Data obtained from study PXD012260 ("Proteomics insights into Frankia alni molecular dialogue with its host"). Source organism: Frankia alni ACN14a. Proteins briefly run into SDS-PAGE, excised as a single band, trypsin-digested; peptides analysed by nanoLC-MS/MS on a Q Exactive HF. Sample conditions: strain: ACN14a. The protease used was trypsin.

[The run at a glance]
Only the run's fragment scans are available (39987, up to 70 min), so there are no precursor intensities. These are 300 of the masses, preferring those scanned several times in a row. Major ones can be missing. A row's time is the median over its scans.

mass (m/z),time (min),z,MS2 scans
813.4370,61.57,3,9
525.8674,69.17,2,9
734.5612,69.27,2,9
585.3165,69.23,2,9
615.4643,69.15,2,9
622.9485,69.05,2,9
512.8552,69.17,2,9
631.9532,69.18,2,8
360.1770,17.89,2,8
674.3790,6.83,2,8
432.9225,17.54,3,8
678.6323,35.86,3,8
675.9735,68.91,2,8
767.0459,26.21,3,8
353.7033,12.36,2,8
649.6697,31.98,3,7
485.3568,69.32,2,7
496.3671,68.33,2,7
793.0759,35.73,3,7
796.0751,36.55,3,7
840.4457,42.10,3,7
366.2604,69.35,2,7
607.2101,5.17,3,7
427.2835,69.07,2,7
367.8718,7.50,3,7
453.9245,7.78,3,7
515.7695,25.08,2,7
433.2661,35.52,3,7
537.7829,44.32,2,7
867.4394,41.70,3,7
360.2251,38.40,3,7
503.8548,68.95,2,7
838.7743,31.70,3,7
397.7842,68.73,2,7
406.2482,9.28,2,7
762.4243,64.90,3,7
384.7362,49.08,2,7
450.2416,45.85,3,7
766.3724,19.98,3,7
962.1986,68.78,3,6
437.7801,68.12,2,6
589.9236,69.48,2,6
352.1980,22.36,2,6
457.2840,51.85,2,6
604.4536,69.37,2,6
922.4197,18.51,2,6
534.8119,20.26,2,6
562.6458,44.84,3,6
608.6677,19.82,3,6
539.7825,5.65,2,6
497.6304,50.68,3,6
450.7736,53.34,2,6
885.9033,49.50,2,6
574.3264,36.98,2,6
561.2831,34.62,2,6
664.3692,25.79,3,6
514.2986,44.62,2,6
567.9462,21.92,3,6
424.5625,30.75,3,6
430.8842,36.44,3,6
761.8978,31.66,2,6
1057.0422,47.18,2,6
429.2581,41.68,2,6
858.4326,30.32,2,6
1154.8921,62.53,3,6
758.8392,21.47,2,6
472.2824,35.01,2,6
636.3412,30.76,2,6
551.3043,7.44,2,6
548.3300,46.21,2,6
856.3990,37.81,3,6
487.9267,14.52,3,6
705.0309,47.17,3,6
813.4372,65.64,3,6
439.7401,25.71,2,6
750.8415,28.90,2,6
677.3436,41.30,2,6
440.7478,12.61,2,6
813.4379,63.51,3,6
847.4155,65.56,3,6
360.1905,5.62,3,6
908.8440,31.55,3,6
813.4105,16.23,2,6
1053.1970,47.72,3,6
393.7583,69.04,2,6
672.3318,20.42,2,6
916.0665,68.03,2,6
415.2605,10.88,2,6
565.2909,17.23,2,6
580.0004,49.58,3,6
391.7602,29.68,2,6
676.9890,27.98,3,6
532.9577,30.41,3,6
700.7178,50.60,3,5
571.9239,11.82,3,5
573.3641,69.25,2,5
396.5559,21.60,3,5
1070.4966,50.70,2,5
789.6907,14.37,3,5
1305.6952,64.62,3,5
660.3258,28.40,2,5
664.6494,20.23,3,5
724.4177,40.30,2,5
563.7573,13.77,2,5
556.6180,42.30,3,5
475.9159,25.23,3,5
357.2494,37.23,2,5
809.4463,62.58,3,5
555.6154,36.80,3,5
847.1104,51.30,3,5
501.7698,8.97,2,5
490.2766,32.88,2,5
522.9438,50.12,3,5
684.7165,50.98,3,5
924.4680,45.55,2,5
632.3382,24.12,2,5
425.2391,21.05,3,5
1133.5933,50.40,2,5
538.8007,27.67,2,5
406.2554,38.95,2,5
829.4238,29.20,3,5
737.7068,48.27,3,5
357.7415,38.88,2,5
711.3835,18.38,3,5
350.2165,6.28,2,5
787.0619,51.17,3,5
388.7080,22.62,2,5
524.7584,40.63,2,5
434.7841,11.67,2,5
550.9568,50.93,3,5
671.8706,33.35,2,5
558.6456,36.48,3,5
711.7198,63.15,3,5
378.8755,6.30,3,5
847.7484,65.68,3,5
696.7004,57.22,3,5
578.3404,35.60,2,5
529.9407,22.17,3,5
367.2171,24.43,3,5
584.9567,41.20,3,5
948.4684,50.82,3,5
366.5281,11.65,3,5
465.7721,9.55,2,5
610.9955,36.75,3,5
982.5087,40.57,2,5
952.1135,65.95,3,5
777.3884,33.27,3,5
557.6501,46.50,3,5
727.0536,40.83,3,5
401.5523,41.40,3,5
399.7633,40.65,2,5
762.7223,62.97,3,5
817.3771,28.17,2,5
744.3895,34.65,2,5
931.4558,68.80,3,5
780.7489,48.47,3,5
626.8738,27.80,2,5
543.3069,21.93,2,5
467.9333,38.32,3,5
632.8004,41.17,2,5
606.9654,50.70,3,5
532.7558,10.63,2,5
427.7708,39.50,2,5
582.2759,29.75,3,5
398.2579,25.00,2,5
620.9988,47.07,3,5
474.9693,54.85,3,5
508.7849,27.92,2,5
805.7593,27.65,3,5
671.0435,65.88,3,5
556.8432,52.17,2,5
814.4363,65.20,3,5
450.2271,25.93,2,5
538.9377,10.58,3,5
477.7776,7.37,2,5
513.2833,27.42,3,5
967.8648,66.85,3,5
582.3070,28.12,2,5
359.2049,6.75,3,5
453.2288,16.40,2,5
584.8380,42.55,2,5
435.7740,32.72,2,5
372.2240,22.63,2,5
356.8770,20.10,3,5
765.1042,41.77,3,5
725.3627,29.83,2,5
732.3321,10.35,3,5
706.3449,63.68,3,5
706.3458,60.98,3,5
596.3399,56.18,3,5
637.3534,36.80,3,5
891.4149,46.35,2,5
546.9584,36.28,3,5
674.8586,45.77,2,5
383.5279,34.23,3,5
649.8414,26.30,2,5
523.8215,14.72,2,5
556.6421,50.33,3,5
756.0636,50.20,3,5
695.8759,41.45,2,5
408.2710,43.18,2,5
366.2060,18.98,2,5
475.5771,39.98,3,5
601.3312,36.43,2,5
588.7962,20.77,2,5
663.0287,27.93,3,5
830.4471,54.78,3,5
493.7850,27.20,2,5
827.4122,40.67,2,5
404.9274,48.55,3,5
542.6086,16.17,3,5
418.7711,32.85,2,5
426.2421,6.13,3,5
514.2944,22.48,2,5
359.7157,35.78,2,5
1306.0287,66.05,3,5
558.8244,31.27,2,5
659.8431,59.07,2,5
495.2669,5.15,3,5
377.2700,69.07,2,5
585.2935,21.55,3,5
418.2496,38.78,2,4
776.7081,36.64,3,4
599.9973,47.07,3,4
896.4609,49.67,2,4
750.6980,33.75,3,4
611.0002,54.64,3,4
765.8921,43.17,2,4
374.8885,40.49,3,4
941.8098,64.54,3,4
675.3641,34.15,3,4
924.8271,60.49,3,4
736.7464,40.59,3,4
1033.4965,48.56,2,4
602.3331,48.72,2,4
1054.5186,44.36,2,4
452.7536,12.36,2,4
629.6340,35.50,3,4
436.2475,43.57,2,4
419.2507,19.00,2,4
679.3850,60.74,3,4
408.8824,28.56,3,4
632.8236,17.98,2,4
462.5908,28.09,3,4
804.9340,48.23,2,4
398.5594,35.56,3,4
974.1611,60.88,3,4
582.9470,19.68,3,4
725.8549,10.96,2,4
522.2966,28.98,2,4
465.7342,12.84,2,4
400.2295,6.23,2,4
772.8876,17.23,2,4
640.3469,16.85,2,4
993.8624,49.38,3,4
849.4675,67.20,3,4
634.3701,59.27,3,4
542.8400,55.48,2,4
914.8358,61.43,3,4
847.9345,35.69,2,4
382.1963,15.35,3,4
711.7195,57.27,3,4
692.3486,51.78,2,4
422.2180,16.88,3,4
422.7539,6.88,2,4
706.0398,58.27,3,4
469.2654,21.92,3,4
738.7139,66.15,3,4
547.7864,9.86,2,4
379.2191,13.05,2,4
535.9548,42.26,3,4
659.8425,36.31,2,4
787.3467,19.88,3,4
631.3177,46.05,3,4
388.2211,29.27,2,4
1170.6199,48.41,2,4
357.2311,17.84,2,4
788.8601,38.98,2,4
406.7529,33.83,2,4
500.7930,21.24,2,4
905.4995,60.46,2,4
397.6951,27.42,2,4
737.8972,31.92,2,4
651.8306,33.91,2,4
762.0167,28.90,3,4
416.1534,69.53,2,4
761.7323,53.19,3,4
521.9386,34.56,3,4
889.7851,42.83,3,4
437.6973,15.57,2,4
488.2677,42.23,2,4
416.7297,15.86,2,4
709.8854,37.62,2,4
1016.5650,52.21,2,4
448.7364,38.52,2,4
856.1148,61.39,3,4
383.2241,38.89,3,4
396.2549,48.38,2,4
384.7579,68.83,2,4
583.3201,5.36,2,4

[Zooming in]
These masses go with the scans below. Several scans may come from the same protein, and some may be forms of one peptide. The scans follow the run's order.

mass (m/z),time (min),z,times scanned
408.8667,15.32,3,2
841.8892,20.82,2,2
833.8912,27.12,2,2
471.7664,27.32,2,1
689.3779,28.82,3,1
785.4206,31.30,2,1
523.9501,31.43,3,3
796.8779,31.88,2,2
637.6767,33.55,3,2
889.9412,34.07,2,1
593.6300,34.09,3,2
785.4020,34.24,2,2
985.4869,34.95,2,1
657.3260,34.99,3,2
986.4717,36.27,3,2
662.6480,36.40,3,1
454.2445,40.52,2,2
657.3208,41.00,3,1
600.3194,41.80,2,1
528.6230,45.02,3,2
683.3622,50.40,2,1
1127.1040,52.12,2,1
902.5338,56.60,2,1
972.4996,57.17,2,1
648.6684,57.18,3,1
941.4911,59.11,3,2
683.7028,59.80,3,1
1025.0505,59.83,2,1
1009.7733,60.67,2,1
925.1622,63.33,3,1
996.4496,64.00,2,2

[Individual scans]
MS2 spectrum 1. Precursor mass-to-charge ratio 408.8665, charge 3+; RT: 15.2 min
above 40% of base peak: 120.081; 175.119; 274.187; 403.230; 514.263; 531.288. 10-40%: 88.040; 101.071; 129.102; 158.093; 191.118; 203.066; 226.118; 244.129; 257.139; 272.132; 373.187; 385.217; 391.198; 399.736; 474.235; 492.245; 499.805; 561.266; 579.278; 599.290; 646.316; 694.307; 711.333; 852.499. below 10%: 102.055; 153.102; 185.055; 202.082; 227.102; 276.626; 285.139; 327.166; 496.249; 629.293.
ID: KDFTSDQEVR, confident
From: Oxidoreductase,beta-subunit (FRAAL1050, Q0RRV0)
Identified fragments: y1 175.119; y2 274.187; y3 403.230; y4 531.288; y5 646.316; b2 244.129; b3 391.198; b4 492.245; b5 579.278; b6 694.307; y1-NH3 158.093; y3-H2O 385.217; y4-NH3 514.263; y5-NH3 629.293; b2-H2O 226.118; b2-NH3 227.102; b3-H2O 373.187; b4-H2O 474.235; b5-H2O 561.266; internal SD-H2O 185.055; internal SD 203.066; D immonium 88.040; Q immonium 101.071; E immonium 102.055; F immonium 120.081

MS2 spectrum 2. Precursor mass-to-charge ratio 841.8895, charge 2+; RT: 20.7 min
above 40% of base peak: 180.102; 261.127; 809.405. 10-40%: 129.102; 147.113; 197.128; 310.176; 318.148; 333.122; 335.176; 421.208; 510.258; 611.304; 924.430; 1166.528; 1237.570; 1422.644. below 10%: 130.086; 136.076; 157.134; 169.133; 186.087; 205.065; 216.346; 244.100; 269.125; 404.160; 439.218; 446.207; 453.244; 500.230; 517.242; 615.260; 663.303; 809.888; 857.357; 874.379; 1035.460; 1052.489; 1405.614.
ID: IM[+15.9949]GQANQDPTTAEYK, confident
From: Amino acid ABC transporter (FRAAL3532, Q0RJY5)
Identified fragments: y1 147.113; y2 310.176; y3 439.218; y4 510.258; y5 611.304; y7 809.405; y8 924.430; y9 1052.489; y10 1166.528; y11 1237.570; y13 1422.644; b2 261.127; b3 318.148; b4 446.207; b5 517.242; b8 874.379; y1-H2O 129.102; y1-NH3 130.086; y3-H2O 421.208; y9-NH3 1035.460; y13-NH3 1405.614; b2-CH4SO 197.128; b5-CH4SO 453.244; p-CH4SO²⁺ 809.888; internal GQ 186.087; internal M[+15.9949]G 205.065; internal M[+15.9949]GQ 333.122; internal M[+15.9949]GQA 404.160; internal PTTAEY 663.303; Y immonium 136.076

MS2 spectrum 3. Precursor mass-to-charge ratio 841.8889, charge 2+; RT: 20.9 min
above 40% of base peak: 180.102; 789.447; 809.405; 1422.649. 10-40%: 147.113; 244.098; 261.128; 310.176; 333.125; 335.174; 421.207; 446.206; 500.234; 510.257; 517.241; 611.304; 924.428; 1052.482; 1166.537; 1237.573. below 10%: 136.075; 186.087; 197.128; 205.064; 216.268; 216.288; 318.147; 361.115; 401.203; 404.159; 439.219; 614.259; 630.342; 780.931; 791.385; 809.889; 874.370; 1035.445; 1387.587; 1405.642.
The same precursor as scan 2 and at about the same time. The peaks in common include scan 2's y4, y5, y7, y8, y9, y10, y11 and y13.
ID: IM[+15.9949]GQANQDPTTAEYK, confident
From: Amino acid ABC transporter (FRAAL3532, Q0RJY5)
Identified fragments: y1 147.113; y2 310.176; y3 439.219; y4 510.257; y5 611.304; y7 809.405; y8 924.428; y9 1052.482; y10 1166.537; y11 1237.573; y13 1422.649; b2 261.128; b3 318.147; b4 446.206; b5 517.241; b8 874.370; y3-H2O 421.207; y7-H2O 791.385; b2-CH4SO 197.128; b6-NH3 614.259; p-CH4SO²⁺ 809.889; internal GQ 186.087; internal M[+15.9949]G 205.064; internal M[+15.9949]GQ 333.125; internal M[+15.9949]GQA 404.159; internal PTTAE 500.234; Y immonium 136.075

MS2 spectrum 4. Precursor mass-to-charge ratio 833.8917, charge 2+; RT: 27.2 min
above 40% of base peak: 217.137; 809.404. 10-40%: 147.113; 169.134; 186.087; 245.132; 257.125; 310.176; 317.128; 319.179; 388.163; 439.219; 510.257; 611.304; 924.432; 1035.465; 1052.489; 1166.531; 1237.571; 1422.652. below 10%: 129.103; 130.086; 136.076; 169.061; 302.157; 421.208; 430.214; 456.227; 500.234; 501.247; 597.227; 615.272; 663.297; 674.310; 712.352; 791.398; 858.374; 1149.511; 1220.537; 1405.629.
Against scan 3, this peptide measures about 15.99 Da lighter. The peaks in common include that scan's y4, y5, y7, y8, y9, y10, y11 and y13. Moved by the same mass: that scan's b2 to 245.132, b3 to 302.157, b4 to 430.214, b5 to 501.247, b8 to 858.374.
ID: IMGQANQDPTTAEYK, confident
From: Amino acid ABC transporter (FRAAL3532, Q0RJY5)
Identified fragments: y1 147.113; y2 310.176; y3 439.219; y4 510.257; y5 611.304; y6 712.352; y7 809.404; y8 924.432; y9 1052.489; y10 1166.531; y11 1237.571; y13 1422.652; b2 245.132; b3 302.157; b4 430.214; b5 501.247; b8 858.374; y1-H2O 129.103; y1-NH3 130.086; y3-H2O 421.208; y7-H2O 791.398; y9-NH3 1035.465; y10-NH3 1149.511; y11-NH3 1220.537; y12-H2O²⁺ 674.310; y13-NH3 1405.629; a2 217.137; internal GQ 186.087; internal GQA 257.125; internal MGQ 317.128; internal MGQA 388.163; internal PTTAE 500.234; internal PTTAEY 663.297; Y immonium 136.076

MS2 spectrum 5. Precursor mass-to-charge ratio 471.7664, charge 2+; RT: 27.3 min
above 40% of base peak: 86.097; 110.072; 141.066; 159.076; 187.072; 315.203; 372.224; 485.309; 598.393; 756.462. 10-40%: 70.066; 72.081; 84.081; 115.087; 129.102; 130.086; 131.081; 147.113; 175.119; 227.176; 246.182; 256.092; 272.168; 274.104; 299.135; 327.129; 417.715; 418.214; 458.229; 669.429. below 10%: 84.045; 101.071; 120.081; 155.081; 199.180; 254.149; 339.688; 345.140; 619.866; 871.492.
ID: ADSALLGPAK, confident
From: Amino acid ABC transporter (FRAAL3532, Q0RJY5)
Identified fragments: y1 147.113; y3 315.203; y4 372.224; y5 485.309; y6 598.393; y7 669.429; y8 756.462; y9 871.492; b2 187.072; b3 274.104; b4 345.140; b5 458.229; y1-H2O 129.102; y1-NH3 130.086; b3-H2O 256.092; b4-H2O 327.129; a2 159.076; internal GP 155.081; internal LL-CO 199.180; internal LL 227.176; P immonium 70.066; K-NH3 immonium 84.081; L/I immonium 86.097

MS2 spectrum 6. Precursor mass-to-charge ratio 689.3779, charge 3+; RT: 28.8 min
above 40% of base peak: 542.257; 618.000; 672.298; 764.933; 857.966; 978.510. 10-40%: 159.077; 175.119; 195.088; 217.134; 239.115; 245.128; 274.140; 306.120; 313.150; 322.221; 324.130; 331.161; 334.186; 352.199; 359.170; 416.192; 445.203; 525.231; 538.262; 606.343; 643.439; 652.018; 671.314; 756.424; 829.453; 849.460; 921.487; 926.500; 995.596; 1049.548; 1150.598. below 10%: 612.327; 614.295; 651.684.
ID: LTHGEPLVFGAEGDKAIRR, probable
From: Oxidoreductase,beta-subunit (FRAAL1050, Q0RRV0)
Identified fragments: y1 175.119; y5 643.439; y5²⁺ 322.221; y14²⁺ 764.933; y15²⁺ 829.453; y16²⁺ 857.966; y17²⁺ 926.500; y17³⁺ 618.000; y18³⁺ 651.684; b3 352.199; b5 538.262; y14-NH3²⁺ 756.424; y16-NH3²⁺ 849.460; b3-H2O 334.186; internal HGE-H2O 306.120; internal HGE 324.130; y18³⁺+i 652.018

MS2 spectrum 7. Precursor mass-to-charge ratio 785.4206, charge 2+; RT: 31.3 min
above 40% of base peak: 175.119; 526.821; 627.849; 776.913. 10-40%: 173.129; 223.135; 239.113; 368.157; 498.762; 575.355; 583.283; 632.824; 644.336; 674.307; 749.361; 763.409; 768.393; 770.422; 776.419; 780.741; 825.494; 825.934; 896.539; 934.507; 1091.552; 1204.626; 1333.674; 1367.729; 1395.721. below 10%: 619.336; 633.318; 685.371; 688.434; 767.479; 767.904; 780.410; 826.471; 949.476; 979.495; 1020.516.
ID: SIDSDRAHLTSVLR, confident
From: Oxidoreductase,beta-subunit (FRAAL1050, Q0RRV0)
Identified fragments: y1 175.119; y5 575.355; y6 688.434; y7 825.494; y8 896.539; y9²⁺ 526.821; y11²⁺ 627.849; y12²⁺ 685.371; b6 674.307; b13 1395.721; y11-NH3²⁺ 619.336; b11-H2O²⁺ 583.283; b12-H2O²⁺ 632.824; b12-NH3²⁺ 633.318; a2 173.129; a13 1367.729; p-H2O²⁺ 776.419; p-NH3²⁺ 776.913

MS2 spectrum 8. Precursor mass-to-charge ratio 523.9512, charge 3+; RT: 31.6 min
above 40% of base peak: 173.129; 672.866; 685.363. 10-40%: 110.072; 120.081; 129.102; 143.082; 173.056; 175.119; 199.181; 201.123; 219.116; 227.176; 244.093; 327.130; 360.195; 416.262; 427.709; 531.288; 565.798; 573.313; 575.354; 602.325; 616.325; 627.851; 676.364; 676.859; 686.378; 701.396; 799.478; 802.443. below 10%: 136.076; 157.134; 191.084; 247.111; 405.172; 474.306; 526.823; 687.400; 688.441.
Same neutral mass as scan 7, in a different charge state and at about the same time. Recurring here: that scan's y1, y5, y6, y9²⁺, y11²⁺ and y12²⁺.
ID: SIDSDRAHLTSVLR, confident
From: Oxidoreductase,beta-subunit (FRAAL1050, Q0RRV0)
Identified fragments: y1 175.119; y4 474.306; y5 575.354; y6 688.441; y9²⁺ 526.823; y11²⁺ 627.851; y12²⁺ 685.363; b2 201.123; y12-H2O²⁺ 676.364; y12-NH3²⁺ 676.859; a2 173.129; H immonium 110.072

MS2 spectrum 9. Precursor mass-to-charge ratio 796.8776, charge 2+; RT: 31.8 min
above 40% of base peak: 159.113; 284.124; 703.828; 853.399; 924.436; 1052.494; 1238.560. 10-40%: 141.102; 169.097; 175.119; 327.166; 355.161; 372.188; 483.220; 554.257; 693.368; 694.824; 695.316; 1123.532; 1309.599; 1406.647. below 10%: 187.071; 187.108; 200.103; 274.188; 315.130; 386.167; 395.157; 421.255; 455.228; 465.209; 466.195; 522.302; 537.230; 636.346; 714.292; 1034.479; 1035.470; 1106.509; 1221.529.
ID: SVPADAQAC[+57.0215]GNTFVR, confident
From: Amino acid ABC transporter (FRAAL3532, Q0RJY5)
Identified fragments: y1 175.119; y2 274.188; y3 421.255; y4 522.302; y5 636.346; y6 693.368; y7 853.399; y8 924.436; y9 1052.494; y10 1123.532; y11 1238.560; y12 1309.599; y13 1406.647; y13²⁺ 703.828; b2 187.108; y9-H2O 1034.479; y9-NH3 1035.470; y10-NH3 1106.509; y11-NH3 1221.529; y13-H2O²⁺ 694.824; y13-NH3²⁺ 695.316; b2-H2O 169.097; a2 159.113; internal AD 187.071; internal AQ 200.103; internal PAD 284.124; internal DAQ 315.130; internal PADA 355.161; internal ADAQ 386.167; internal PADAQ 483.220; internal PADAQA 554.257

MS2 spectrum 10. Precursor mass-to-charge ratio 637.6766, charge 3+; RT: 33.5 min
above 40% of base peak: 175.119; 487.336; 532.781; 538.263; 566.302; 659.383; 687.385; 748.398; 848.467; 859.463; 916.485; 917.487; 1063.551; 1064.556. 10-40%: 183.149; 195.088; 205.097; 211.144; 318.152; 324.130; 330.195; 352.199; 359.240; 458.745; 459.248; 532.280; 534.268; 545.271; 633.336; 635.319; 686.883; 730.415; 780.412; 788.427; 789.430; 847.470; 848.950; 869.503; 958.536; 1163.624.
ID: LTHGEPLVFGAEGDKAIR isolated at M+1, confident
From: Oxidoreductase,beta-subunit (FRAAL1050, Q0RRV0)
Identified fragments: y1 175.119; y3 359.240; y4 487.336; y6 659.383; y6²⁺ 330.195; y7 788.427; y8 859.463; y9 916.485; y9²⁺ 458.745; y10 1063.551; y10²⁺ 532.280; y13²⁺ 686.883; b3 352.199; b5 538.263; b6 635.319; b7 748.398; b8 847.470; internal PL-CO 183.149; internal HG 195.088; internal FG 205.097; internal PL 211.144; internal HGE 324.130; y9²⁺+i 459.248; y10²⁺+i 532.781; y13²⁺+i 687.385; y7+i 789.430; b8+i 848.467; y9+i 917.487; y10+i 1064.556

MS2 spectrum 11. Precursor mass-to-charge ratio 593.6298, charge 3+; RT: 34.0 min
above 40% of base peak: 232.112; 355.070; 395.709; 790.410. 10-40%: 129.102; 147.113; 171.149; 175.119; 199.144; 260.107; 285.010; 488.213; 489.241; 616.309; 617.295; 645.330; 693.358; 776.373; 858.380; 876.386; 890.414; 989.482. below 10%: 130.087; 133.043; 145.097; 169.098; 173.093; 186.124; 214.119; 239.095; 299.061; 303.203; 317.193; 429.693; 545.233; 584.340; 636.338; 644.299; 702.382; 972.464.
ID: C[+57.0215]VGTDKGASIPGGFEGVK, probable
From: Amino acid ABC transporter (FRAAL3532, Q0RJY5)
Identified fragments: y1 147.113; y3 303.203; y6 636.338; y7 693.358; y8 790.410; y8²⁺ 395.709; b2 260.107; b9 876.386; b10 989.482; y1-H2O 129.102; y1-NH3 130.087; b9-H2O 858.380; b9-H2O²⁺ 429.693; a1 133.043; a2 232.112; internal KG 186.124; internal PGGFE 488.213; internal PGGFEG 545.233
Probable co-eluting peptide: VVVNMGVGDAAR (2+, m/z 594.31): y1 175.119; b2 199.144; y3 317.193; y5 489.241; y7 645.330; y8 776.373; y9 890.414

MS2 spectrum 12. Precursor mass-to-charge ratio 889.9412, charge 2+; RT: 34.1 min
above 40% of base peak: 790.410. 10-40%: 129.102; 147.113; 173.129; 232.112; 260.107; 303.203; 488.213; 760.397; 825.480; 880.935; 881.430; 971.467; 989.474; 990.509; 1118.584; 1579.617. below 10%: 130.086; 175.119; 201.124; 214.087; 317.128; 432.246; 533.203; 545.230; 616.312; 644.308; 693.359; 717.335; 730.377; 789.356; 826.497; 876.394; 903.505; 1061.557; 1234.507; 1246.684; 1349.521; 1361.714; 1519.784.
Same neutral mass as scan 11, at another charge and at about the same time. Recurring here: that scan's b2, b9, b10, y1, y3, y7 and y8.
ID: C[+57.0215]VGTDKGASIPGGFEGVK, confident
From: Amino acid ABC transporter (FRAAL3532, Q0RJY5)
Identified fragments: y1 147.113; y3 303.203; y4 432.246; y7 693.359; y8 790.410; y9 903.505; y11 1061.557; y12 1118.584; y13 1246.684; y14 1361.714; y16 1519.784; y16²⁺ 760.397; b2 260.107; b3 317.128; b5 533.203; b8 789.356; b9 876.394; b10 989.474; y1-H2O 129.102; y1-NH3 130.086; b10-H2O 971.467; a2 232.112; p-H2O²⁺ 880.935; p-NH3²⁺ 881.430; internal SI-CO 173.129; internal SI 201.124; internal PGGFE 488.213

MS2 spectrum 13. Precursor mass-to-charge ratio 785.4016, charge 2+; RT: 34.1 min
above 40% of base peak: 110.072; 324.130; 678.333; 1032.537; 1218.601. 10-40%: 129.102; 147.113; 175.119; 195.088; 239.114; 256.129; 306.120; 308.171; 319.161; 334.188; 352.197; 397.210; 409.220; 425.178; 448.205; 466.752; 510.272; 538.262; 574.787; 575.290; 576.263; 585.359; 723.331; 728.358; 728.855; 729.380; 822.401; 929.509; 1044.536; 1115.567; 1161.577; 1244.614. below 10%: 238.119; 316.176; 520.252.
Against scan 6, this peptide measures about 496.32 Da lighter. Shared peaks include scan 6's b3 and b5. Moved by the same mass, divided by the ion's charge: that scan's y5 to 147.113 (y1 here), y17²⁺ to 678.333 (y13²⁺ here).
ID: LTHGEPLVFGAEGDK, confident
From: Oxidoreductase,beta-subunit (FRAAL1050, Q0RRV0)
Identified fragments: y1 147.113; y3 319.161; y4 448.205; y6 576.263; y7 723.331; y8 822.401; y10 1032.537; y11 1161.577; y12 1218.601; y13²⁺ 678.333; y14²⁺ 728.855; b3 352.197; b4 409.220; b5 538.262; y1-H2O 129.102; b3-H2O 334.188; b5-H2O 520.252; internal HG 195.088; internal TH 239.114; internal HGE-H2O 306.120; internal HGE 324.130; internal GEPL 397.210; internal THGE 425.178; H immonium 110.072

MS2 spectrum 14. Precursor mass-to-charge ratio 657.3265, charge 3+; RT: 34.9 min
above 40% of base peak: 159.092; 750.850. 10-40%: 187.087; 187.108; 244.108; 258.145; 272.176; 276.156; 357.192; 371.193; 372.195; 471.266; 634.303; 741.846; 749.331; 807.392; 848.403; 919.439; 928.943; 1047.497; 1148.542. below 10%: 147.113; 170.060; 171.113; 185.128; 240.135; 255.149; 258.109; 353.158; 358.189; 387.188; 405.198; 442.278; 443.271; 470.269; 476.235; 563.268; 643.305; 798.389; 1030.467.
ID: IGWIGTGHTQAVDASAEEK, confident
From: Amino acid ABC transporter (FRAAL3532, Q0RJY5)
Identified fragments: y1 147.113; y2 276.156; y3 405.198; y4 476.235; y5 563.268; y6 634.303; y7 749.331; y8 848.403; y9 919.439; y10 1047.497; y11 1148.542; y12²⁺ 643.305; y15²⁺ 750.850; y16²⁺ 807.392; y18²⁺ 928.943; b2 171.113; b3 357.192; y2-H2O 258.145; y3-H2O 387.188; y10-NH3 1030.467; y15-H2O²⁺ 741.846; y16-H2O²⁺ 798.389; internal GW 244.108; internal GTGH 353.158; W immonium 159.092

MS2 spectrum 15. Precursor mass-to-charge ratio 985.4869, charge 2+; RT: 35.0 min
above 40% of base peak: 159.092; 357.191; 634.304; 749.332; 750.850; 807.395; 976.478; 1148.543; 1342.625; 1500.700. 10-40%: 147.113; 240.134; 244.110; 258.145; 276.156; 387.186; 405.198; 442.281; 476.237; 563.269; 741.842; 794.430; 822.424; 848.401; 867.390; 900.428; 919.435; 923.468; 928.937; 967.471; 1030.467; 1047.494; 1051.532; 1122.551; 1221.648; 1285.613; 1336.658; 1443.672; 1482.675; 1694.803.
The same neutral mass as scan 14, in a different charge state and at about the same time. Recurring here: scan 14's y7, y8, y9, y10, y11, y15²⁺, y16²⁺ and y18²⁺.
ID: IGWIGTGHTQAVDASAEEK, confident
From: Amino acid ABC transporter (FRAAL3532, Q0RJY5)
Identified fragments: y1 147.113; y2 276.156; y3 405.198; y4 476.237; y5 563.269; y6 634.304; y7 749.332; y8 848.401; y9 919.435; y10 1047.494; y11 1148.543; y12 1285.613; y13 1342.625; y14 1443.672; y15 1500.700; y15²⁺ 750.850; y16²⁺ 807.395; y17²⁺ 900.428; y18²⁺ 928.937; b3 357.191; b8 822.424; b9 923.468; b10 1051.532; b12 1221.648; b13 1336.658; b17 1694.803; y2-H2O 258.145; y3-H2O 387.186; y10-NH3 1030.467; y15-H2O 1482.675; y15-H2O²⁺ 741.842; a8 794.430; p-H2O²⁺ 976.478; internal GW 244.110; W immonium 159.092

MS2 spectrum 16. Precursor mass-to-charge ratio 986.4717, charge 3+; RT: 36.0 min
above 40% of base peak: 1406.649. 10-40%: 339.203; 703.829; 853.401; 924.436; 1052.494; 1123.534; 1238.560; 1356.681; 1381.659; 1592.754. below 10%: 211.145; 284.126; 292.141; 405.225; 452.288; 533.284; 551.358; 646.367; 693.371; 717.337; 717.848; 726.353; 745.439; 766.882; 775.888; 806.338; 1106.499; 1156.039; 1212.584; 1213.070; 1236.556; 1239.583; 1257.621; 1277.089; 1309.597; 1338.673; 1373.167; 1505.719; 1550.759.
ID: GHPIQIVSC[+57.0215]EDKSVPADAQAC[+57.0215]GNTFVR isolated at M+1, confident
From: Amino acid ABC transporter (FRAAL3532, Q0RJY5)
Identified fragments: y6 693.371; y7 853.401; y8 924.436; y9 1052.494; y10 1123.534; y11 1238.560; y12 1309.597; y13 1406.649; y13²⁺ 703.829; y14 1505.719; y15 1592.754; y20²⁺ 1106.499; y21²⁺ 1156.039; y25²⁺ 1381.659; b3 292.141; b4 405.225; b5 533.284; b6 646.367; b7 745.439; b13²⁺ 726.353; b14 1550.759; b14²⁺ 775.888; y25-NH3²⁺ 1373.167; b14-H2O²⁺ 766.882; internal PI 211.145; internal PAD 284.126; internal PIQ 339.203; internal PIQI 452.288; internal PIQIV 551.358

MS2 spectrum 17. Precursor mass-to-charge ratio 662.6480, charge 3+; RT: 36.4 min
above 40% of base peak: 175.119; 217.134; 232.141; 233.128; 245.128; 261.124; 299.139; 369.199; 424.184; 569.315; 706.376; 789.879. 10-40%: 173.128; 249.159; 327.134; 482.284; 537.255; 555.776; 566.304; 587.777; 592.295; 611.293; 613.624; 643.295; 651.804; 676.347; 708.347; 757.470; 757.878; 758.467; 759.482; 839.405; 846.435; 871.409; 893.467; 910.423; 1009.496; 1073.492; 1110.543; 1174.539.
ID: FPYYLQTYGM[+15.9949]HSIHGR, confident
From: Oxidoreductase,beta-subunit (FRAAL1050, Q0RRV0)
Identified fragments: y1 175.119; y2 232.141; y3 369.199; y4 482.284; y5 569.315; y6 706.376; y8 910.423; y9 1073.492; y9²⁺ 537.255; y10 1174.539; y10²⁺ 587.777; y11²⁺ 651.804; y12²⁺ 708.347; y13²⁺ 789.879; y14²⁺ 871.409; y15³⁺ 613.624; b2 245.128; y8-CH4SO 846.435; y9-CH4SO 1009.496; y10-CH4SO 1110.543; y10-CH4SO²⁺ 555.776; y11-NH3²⁺ 643.295; y12-CH4SO²⁺ 676.347; y13-CH4SO²⁺ 757.878; y14-CH4SO²⁺ 839.405; a2 217.134; internal PY-CO 233.128; internal PY 261.124; internal YY-CO 299.139; internal YY 327.134; internal PYY 424.184

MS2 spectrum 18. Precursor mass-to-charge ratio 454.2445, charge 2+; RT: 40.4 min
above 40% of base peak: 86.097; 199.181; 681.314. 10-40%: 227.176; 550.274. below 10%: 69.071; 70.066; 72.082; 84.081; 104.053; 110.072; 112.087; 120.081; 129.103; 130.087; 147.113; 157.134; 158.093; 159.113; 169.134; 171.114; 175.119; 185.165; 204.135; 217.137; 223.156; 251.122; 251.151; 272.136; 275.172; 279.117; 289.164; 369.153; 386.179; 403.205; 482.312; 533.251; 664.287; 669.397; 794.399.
ID: ILMFNNR, confident
From: Oxidoreductase,beta-subunit (FRAAL1050, Q0RRV0)
Identified fragments: y1 175.119; y2 289.164; y3 403.205; y4 550.274; y5 681.314; y6 794.399; b2 227.176; y1-NH3 158.093; y2-NH3 272.136; y3-NH3 386.179; y4-NH3 533.251; y5-NH3 664.287; a2 199.181; internal MF-CO 251.122; internal MF 279.117; L/I immonium 86.097; M immonium 104.053; R-NH3 immonium 112.087; F immonium 120.081

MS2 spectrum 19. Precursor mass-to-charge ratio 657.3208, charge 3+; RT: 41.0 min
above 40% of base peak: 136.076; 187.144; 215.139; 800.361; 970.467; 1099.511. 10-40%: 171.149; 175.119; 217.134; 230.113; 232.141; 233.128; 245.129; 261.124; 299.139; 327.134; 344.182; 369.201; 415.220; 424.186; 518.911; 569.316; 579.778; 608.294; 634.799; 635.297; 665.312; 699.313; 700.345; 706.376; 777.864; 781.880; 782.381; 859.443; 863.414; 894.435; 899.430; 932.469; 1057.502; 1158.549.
Against scan 17, the neutral mass is about 15.98 Da lighter. Recurring here: that scan's b2, y1, y2, y3, y5 and y6. Shifted by that mass, divided by the ion's charge: scan 17's y8 to 894.435, y9 to 1057.502, y10 to 1158.549, y10²⁺ to 579.778, y12²⁺ to 700.345.
ID: FPYYLQTYGMHSIHGR, confident
From: Oxidoreductase,beta-subunit (FRAAL1050, Q0RRV0)
Identified fragments: y1 175.119; y2 232.141; y3 369.201; y5 569.316; y6 706.376; y8 894.435; y9 1057.502; y10 1158.549; y10²⁺ 579.778; y12²⁺ 700.345; y13²⁺ 781.880; y14²⁺ 863.414; y15³⁺ 608.294; b2 245.129; y11-H2O²⁺ 634.799; y11-NH3²⁺ 635.297; a2 217.134; internal QT 230.113; internal PY-CO 233.128; internal PY 261.124; internal YY-CO 299.139; internal YY 327.134; internal PYY 424.186; Y immonium 136.076; y13²⁺+i 782.381
Probable co-eluting peptide: TLEAVTTEMYR (2+, m/z 657.32): b2 215.139; b3 344.182; b4 415.220; y5 699.313; y6 800.361; y7 899.430; y8 970.467; y9 1099.511

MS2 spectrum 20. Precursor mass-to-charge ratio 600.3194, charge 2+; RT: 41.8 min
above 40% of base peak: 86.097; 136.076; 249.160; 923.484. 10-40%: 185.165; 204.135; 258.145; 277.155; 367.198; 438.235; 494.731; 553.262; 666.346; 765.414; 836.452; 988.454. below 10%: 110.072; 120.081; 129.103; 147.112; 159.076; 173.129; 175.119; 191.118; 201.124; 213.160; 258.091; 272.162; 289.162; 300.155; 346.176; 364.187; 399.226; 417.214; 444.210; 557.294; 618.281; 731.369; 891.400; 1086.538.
ID: LYSAVIDAYGK, confident
From: Amino acid ABC transporter (FRAAL3532, Q0RJY5)
Identified fragments: y1 147.112; y2 204.135; y3 367.198; y4 438.235; y5 553.262; y6 666.346; y7 765.414; y8 836.452; y9 923.484; y10 1086.538; b2 277.155; b3 364.187; y1-H2O 129.103; b3-H2O 346.176; b4-H2O 417.214; a2 249.160; internal SA 159.076; internal VI-CO 185.165; internal VI 213.160; internal SAV 258.145; internal IDA 300.155; internal AVID 399.226; L/I immonium 86.097; Y immonium 136.076

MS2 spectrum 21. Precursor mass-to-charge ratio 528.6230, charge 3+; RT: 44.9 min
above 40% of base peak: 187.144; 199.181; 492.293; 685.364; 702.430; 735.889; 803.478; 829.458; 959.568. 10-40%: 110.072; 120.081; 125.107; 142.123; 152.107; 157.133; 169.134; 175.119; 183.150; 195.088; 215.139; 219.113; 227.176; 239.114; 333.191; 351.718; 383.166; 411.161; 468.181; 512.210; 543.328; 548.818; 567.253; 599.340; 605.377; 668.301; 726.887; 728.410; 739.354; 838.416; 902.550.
ID: LTGDTHGVTPIGIFR, confident
From: Oxidoreductase,beta-subunit (FRAAL1050, Q0RRV0)
Identified fragments: y1 175.119; y4 492.293; y5 605.377; y6 702.430; y6²⁺ 351.718; y7 803.478; y8 902.550; y9 959.568; y10²⁺ 548.818; y11²⁺ 599.340; y13²⁺ 685.364; y14²⁺ 735.889; b2 215.139; y14-H2O²⁺ 726.887; a2 187.144; internal HG 195.088; internal TH 239.114; internal GDTH 411.161; H immonium 110.072; F immonium 120.081

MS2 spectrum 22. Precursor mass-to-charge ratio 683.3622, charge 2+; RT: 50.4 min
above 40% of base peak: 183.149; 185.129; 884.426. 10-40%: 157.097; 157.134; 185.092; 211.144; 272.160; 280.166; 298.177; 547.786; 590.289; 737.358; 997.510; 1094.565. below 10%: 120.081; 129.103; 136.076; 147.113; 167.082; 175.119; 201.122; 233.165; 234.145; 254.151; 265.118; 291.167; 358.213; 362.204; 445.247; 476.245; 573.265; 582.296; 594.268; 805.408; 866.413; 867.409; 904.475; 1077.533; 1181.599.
ID: ALSPIFFNNAGSK, confident
From: Amino acid ABC transporter (FRAAL3532, Q0RJY5)
Identified fragments: y1 147.113; y2 234.145; y3 291.167; y4 362.204; y5 476.245; y6 590.289; y7 737.358; y8 884.426; y9 997.510; y10 1094.565; y10²⁺ 547.786; y11 1181.599; b2 185.129; b3 272.160; y1-H2O 129.103; y6-NH3 573.265; y8-H2O 866.413; y10-NH3 1077.533; y11-H2O²⁺ 582.296; b3-H2O 254.151; a2 157.134; internal SP-CO 157.097; internal SP-H2O 167.082; internal PI-CO 183.149; internal SP 185.092; internal LS 201.122; internal PI 211.144; internal LSP-H2O 280.166; internal LSP 298.177; internal PIF 358.213; internal SPIF 445.247; F immonium 120.081

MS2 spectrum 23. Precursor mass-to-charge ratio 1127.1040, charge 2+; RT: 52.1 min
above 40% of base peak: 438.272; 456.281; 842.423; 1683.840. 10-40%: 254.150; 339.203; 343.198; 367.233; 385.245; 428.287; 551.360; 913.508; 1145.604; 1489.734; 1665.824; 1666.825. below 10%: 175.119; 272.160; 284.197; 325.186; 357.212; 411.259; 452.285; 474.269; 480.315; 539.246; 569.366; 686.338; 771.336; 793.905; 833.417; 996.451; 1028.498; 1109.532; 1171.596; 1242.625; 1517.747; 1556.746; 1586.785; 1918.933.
ID: ATVIAIPPGTADMTPQIQTAQK isolated at M+1, probable
From: Amino acid ABC transporter (FRAAL3532, Q0RJY5)
Identified fragments: y8 913.508; y10 1145.604; y14 1489.734; y15 1586.785; y16 1683.840; y16²⁺ 842.423; b3 272.160; b4 385.245; b5 456.281; b6 569.366; y11-H2O 1242.625; y16-H2O 1665.824; y16-NH3 1666.825; y16-H2O²⁺ 833.417; b3-H2O 254.150; b4-H2O 367.233; b5-H2O 438.272; b6-H2O 551.360; a5 428.287; internal VIA 284.197; internal IQT-H2O 325.186; internal PQI 339.203; internal IQT 343.198; internal PPGTAD 539.246

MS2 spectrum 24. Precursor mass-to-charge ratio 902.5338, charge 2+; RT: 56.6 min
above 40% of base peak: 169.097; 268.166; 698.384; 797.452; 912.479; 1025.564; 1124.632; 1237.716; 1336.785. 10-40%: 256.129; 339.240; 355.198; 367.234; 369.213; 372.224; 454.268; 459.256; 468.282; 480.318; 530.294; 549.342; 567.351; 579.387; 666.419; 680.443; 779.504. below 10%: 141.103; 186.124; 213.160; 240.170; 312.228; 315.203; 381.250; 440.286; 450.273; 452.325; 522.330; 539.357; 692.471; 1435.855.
ID: LSPAVVLVIDVPAASGPAK, confident
From: Amino acid ABC transporter (FRAAL3532, Q0RJY5)
Identified fragments: y3 315.203; y4 372.224; y5 459.256; y6 530.294; y8 698.384; y9 797.452; y10 912.479; y11 1025.564; y12 1124.632; y13 1237.716; y14 1336.785; y15 1435.855; b4 369.213; b5 468.282; b6 567.351; b8 779.504; y4-NH3 355.198; b5-H2O 450.273; b6-H2O 549.342; a5 440.286; a6 539.357; internal PA-CO 141.103; internal PA 169.097; internal VL 213.160; internal SPA 256.129; internal PAV 268.166; internal VVL 312.228; internal PAVV 367.234; internal PAVVL 480.318; internal PAVVLV 579.387

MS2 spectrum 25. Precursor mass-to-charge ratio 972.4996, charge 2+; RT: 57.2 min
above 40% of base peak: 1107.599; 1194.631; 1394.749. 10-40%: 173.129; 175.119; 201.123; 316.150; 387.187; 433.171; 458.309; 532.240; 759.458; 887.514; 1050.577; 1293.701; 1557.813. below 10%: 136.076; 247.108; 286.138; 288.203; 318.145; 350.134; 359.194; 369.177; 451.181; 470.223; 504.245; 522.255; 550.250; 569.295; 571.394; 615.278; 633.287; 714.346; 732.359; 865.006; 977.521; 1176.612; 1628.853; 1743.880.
ID: TVDAYTVSGYQGMLGLIR, confident
From: Amino acid ABC transporter (FRAAL3532, Q0RJY5)
Identified fragments: y1 175.119; y2 288.203; y4 458.309; y5 571.394; y7 759.458; y8 887.514; y9 1050.577; y10 1107.599; y11 1194.631; y12 1293.701; y13 1394.749; y14 1557.813; y15 1628.853; y16 1743.880; b2 201.123; b3 316.150; b4 387.187; b5 550.250; y11-H2O 1176.612; b4-H2O 369.177; b5-H2O 532.240; b6-H2O 633.287; b7-H2O 732.359; a2 173.129; a4 359.194; a5 522.255; internal VDA 286.138; internal DAY 350.134; internal DAYT 451.181; Y immonium 136.076

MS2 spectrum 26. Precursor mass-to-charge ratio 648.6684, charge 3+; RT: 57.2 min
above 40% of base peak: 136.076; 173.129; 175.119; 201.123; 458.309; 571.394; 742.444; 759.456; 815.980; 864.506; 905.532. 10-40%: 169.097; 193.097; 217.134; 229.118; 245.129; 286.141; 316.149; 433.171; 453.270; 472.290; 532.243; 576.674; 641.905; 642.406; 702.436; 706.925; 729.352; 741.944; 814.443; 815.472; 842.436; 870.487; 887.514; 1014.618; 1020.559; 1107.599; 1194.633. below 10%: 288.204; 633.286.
The same neutral mass as scan 25, in a different charge state and at about the same time. Recurring here: that scan's y1, y2, y4, y5, y7, y8, y10 and y11.
ID: TVDAYTVSGYQGMLGLIR, confident
From: Amino acid ABC transporter (FRAAL3532, Q0RJY5)
Identified fragments: y1 175.119; y2 288.204; y4 458.309; y5 571.394; y6 702.436; y7 759.456; y8 887.514; y10 1107.599; y11 1194.633; b2 201.123; b3 316.149; y8-NH3 870.487; b5-H2O 532.243; b6-H2O 633.286; a2 173.129; internal VDA 286.141; Y immonium 136.076

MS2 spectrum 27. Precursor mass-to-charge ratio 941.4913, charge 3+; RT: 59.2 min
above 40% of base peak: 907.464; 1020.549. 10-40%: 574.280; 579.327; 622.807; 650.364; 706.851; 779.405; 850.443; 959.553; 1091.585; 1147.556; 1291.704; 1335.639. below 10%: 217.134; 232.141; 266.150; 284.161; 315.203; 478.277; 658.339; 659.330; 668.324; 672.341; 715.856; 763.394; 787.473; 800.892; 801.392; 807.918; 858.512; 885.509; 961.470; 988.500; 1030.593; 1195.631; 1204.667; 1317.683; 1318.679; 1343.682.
ID: STPFGSLDRPYNPVSLALGAEATFVGR, confident
From: Oxidoreductase,beta-subunit (FRAAL1050, Q0RRV0)
Identified fragments: y2 232.141; y4 478.277; y5 579.327; y6 650.364; y7 779.405; y8 850.443; y9 907.464; y10 1020.549; y11 1091.585; y12 1204.667; y13 1291.704; y23²⁺ 1195.631; y25²⁺ 1317.683; b9 961.470; b12 1335.639; b12²⁺ 668.324; b7-H2O 672.341; b15-H2O²⁺ 800.892; b15-NH3²⁺ 801.392; internal PVS-H2O 266.150; internal PVS 284.161

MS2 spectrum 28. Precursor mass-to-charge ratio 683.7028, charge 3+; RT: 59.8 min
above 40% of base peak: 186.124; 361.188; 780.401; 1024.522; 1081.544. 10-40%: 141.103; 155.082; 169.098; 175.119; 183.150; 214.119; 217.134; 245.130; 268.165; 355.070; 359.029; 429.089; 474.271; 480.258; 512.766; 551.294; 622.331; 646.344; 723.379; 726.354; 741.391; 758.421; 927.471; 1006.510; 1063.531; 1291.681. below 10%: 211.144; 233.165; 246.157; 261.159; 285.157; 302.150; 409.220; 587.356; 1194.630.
ID: NVFLLGNPLGPFGTAAAYAR, confident
From: Amino acid ABC transporter (FRAAL3532, Q0RJY5)
Identified fragments: y1 175.119; y2 246.157; y3 409.220; y4 480.258; y5 551.294; y6 622.331; y7 723.379; y8 780.401; y9 927.471; y10 1024.522; y10²⁺ 512.766; y11 1081.544; y12 1194.630; y13 1291.681; y13²⁺ 646.344; b2 214.119; b3 361.188; b4 474.271; b5 587.356; b7 758.421; y10-H2O 1006.510; y11-H2O 1063.531; b7-NH3 741.391; a2 186.124; internal GP 155.082; internal PL-CO 183.150; internal PL 211.144; internal PF-CO 217.134; internal FL-CO 233.165; internal PF 245.130; internal FL 261.159; internal PLG 268.165; internal LGN 285.157; internal GPF 302.150

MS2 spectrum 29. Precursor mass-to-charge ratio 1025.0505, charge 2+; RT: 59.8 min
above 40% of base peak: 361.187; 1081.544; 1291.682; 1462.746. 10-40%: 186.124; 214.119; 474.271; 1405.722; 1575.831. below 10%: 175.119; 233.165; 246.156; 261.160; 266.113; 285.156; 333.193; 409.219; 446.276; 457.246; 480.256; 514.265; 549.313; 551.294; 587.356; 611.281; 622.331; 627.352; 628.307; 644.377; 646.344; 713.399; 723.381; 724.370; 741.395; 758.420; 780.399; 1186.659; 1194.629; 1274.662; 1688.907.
Same neutral mass as scan 28, in a different charge state and at about the same time. The peaks in common include scan 28's y5, y6, y7, y8, y11, y12, y13 and y13²⁺.
ID: NVFLLGNPLGPFGTAAAYAR, confident
From: Amino acid ABC transporter (FRAAL3532, Q0RJY5)
Identified fragments: y1 175.119; y2 246.156; y3 409.219; y4 480.256; y5 551.294; y6 622.331; y7 723.381; y8 780.399; y11 1081.544; y12 1194.629; y13 1291.682; y13²⁺ 646.344; y14 1405.722; y15 1462.746; y16 1575.831; y17 1688.907; b2 214.119; b3 361.187; b4 474.271; b5 587.356; b6 644.377; b7 758.420; y13-NH3 1274.662; b4-NH3 457.246; b6-NH3 627.352; b7-NH3 741.395; a2 186.124; a3 333.193; a4 446.276; internal FL-CO 233.165; internal FL 261.160; internal LGN 285.156

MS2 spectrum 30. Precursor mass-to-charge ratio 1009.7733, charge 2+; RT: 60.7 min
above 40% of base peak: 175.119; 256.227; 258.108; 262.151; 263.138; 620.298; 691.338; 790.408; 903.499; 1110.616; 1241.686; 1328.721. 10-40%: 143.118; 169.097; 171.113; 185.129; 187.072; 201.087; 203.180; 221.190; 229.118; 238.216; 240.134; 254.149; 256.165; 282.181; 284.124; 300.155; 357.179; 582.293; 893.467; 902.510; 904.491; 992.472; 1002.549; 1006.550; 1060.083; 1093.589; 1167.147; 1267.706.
ID: no peptide assigned

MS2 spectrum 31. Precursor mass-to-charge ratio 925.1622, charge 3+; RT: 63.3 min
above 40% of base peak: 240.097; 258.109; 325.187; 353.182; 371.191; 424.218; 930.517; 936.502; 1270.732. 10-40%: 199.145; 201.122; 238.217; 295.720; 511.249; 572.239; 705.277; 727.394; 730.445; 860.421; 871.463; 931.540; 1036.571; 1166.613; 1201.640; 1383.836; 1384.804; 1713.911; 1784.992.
ID: not identified

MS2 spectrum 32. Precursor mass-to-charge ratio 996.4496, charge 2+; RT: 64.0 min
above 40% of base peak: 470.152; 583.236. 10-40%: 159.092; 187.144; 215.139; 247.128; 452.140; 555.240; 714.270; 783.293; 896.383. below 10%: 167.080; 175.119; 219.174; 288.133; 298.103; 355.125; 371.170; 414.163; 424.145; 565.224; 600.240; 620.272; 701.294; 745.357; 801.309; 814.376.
ID: [-17.0265]-QGEGDLMSLISGGETWTID, probable
From: Oxidoreductase,beta-subunit (FRAAL1050, Q0RRV0)
Identified fragments: y2 247.128; b3 298.103; b4 355.125; b5 470.152; b6 583.236; b7 714.270; b8 801.309; b5-H2O 452.140; b6-H2O 565.224; b8-H2O 783.293; b9-H2O 896.383; a6 555.240; internal TI-CO 187.144; internal TI 215.139; internal TW 288.133; W immonium 159.092

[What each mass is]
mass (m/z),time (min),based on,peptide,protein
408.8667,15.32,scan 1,KDFTSDQEVR,"Oxidoreductase,beta-subunit (Q0RRV0)"
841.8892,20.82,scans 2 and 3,IM[+15.9949]GQANQDPTTAEYK,Amino acid ABC transporter (Q0RJY5)
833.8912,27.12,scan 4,IMGQANQDPTTAEYK,Amino acid ABC transporter (Q0RJY5)
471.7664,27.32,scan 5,ADSALLGPAK,Amino acid ABC transporter (Q0RJY5)
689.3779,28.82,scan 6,LTHGEPLVFGAEGDKAIRR,"Oxidoreductase,beta-subunit (Q0RRV0)"
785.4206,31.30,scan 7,SIDSDRAHLTSVLR,"Oxidoreductase,beta-subunit (Q0RRV0)"
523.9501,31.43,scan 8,SIDSDRAHLTSVLR,"Oxidoreductase,beta-subunit (Q0RRV0)"
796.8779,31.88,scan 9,SVPADAQAC[+57.0215]GNTFVR,Amino acid ABC transporter (Q0RJY5)
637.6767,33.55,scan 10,LTHGEPLVFGAEGDKAIR isolated at M+1,"Oxidoreductase,beta-subunit (Q0RRV0)"
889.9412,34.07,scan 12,C[+57.0215]VGTDKGASIPGGFEGVK,Amino acid ABC transporter (Q0RJY5)
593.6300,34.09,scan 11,C[+57.0215]VGTDKGASIPGGFEGVK,Amino acid ABC transporter (Q0RJY5)
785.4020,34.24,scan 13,LTHGEPLVFGAEGDK,"Oxidoreductase,beta-subunit (Q0RRV0)"
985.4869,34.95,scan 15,IGWIGTGHTQAVDASAEEK,Amino acid ABC transporter (Q0RJY5)
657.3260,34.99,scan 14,IGWIGTGHTQAVDASAEEK,Amino acid ABC transporter (Q0RJY5)
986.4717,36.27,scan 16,GHPIQIVSC[+57.0215]EDKSVPADAQAC[+57.0215]GNTFVR isolated at M+1,Amino acid ABC transporter (Q0RJY5)
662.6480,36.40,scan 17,FPYYLQTYGM[+15.9949]HSIHGR,"Oxidoreductase,beta-subunit (Q0RRV0)"
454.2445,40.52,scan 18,ILMFNNR,"Oxidoreductase,beta-subunit (Q0RRV0)"
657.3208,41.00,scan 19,FPYYLQTYGMHSIHGR,"Oxidoreductase,beta-subunit (Q0RRV0)"
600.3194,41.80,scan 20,LYSAVIDAYGK,Amino acid ABC transporter (Q0RJY5)
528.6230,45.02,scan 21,LTGDTHGVTPIGIFR,"Oxidoreductase,beta-subunit (Q0RRV0)"
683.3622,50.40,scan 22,ALSPIFFNNAGSK,Amino acid ABC transporter (Q0RJY5)
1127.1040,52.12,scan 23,ATVIAIPPGTADMTPQIQTAQK isolated at M+1,Amino acid ABC transporter (Q0RJY5)
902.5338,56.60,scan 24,LSPAVVLVIDVPAASGPAK,Amino acid ABC transporter (Q0RJY5)
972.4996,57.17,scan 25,TVDAYTVSGYQGMLGLIR,Amino acid ABC transporter (Q0RJY5)
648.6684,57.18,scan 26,TVDAYTVSGYQGMLGLIR,Amino acid ABC transporter (Q0RJY5)
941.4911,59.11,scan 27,STPFGSLDRPYNPVSLALGAEATFVGR,"Oxidoreductase,beta-subunit (Q0RRV0)"
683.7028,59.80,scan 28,NVFLLGNPLGPFGTAAAYAR,Amino acid ABC transporter (Q0RJY5)
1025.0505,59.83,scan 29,NVFLLGNPLGPFGTAAAYAR,Amino acid ABC transporter (Q0RJY5)
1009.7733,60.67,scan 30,unknown,-
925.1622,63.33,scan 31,unknown,-
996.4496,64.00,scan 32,[-17.0265]-QGEGDLMSLISGGETWTID,"Oxidoreductase,beta-subunit (Q0RRV0)"

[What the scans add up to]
- Scans 1, 6, 7, 8, 10, 13, 17, 18, 19, 21, 27 and 32: 10 peptides of Oxidoreductase,beta-subunit (FRAAL1050, Q0RRV0). These scans cover residues 28-37, 77-92, 138-144, 165-205, 246-264, 299-313 and 335-353 of its 353 residues.
- Scans 2, 3, 4, 5, 9, 11, 12, 14, 15, 16, 20, 22, 23, 24, 25, 26, 28 and 29: 12 peptides of Amino acid ABC transporter (FRAAL3532, Q0RJY5). These scans cover residues 53-62, 71-89, 107-133, 176-195, 199-252, 289-332 and 336-353 of its 434 residues.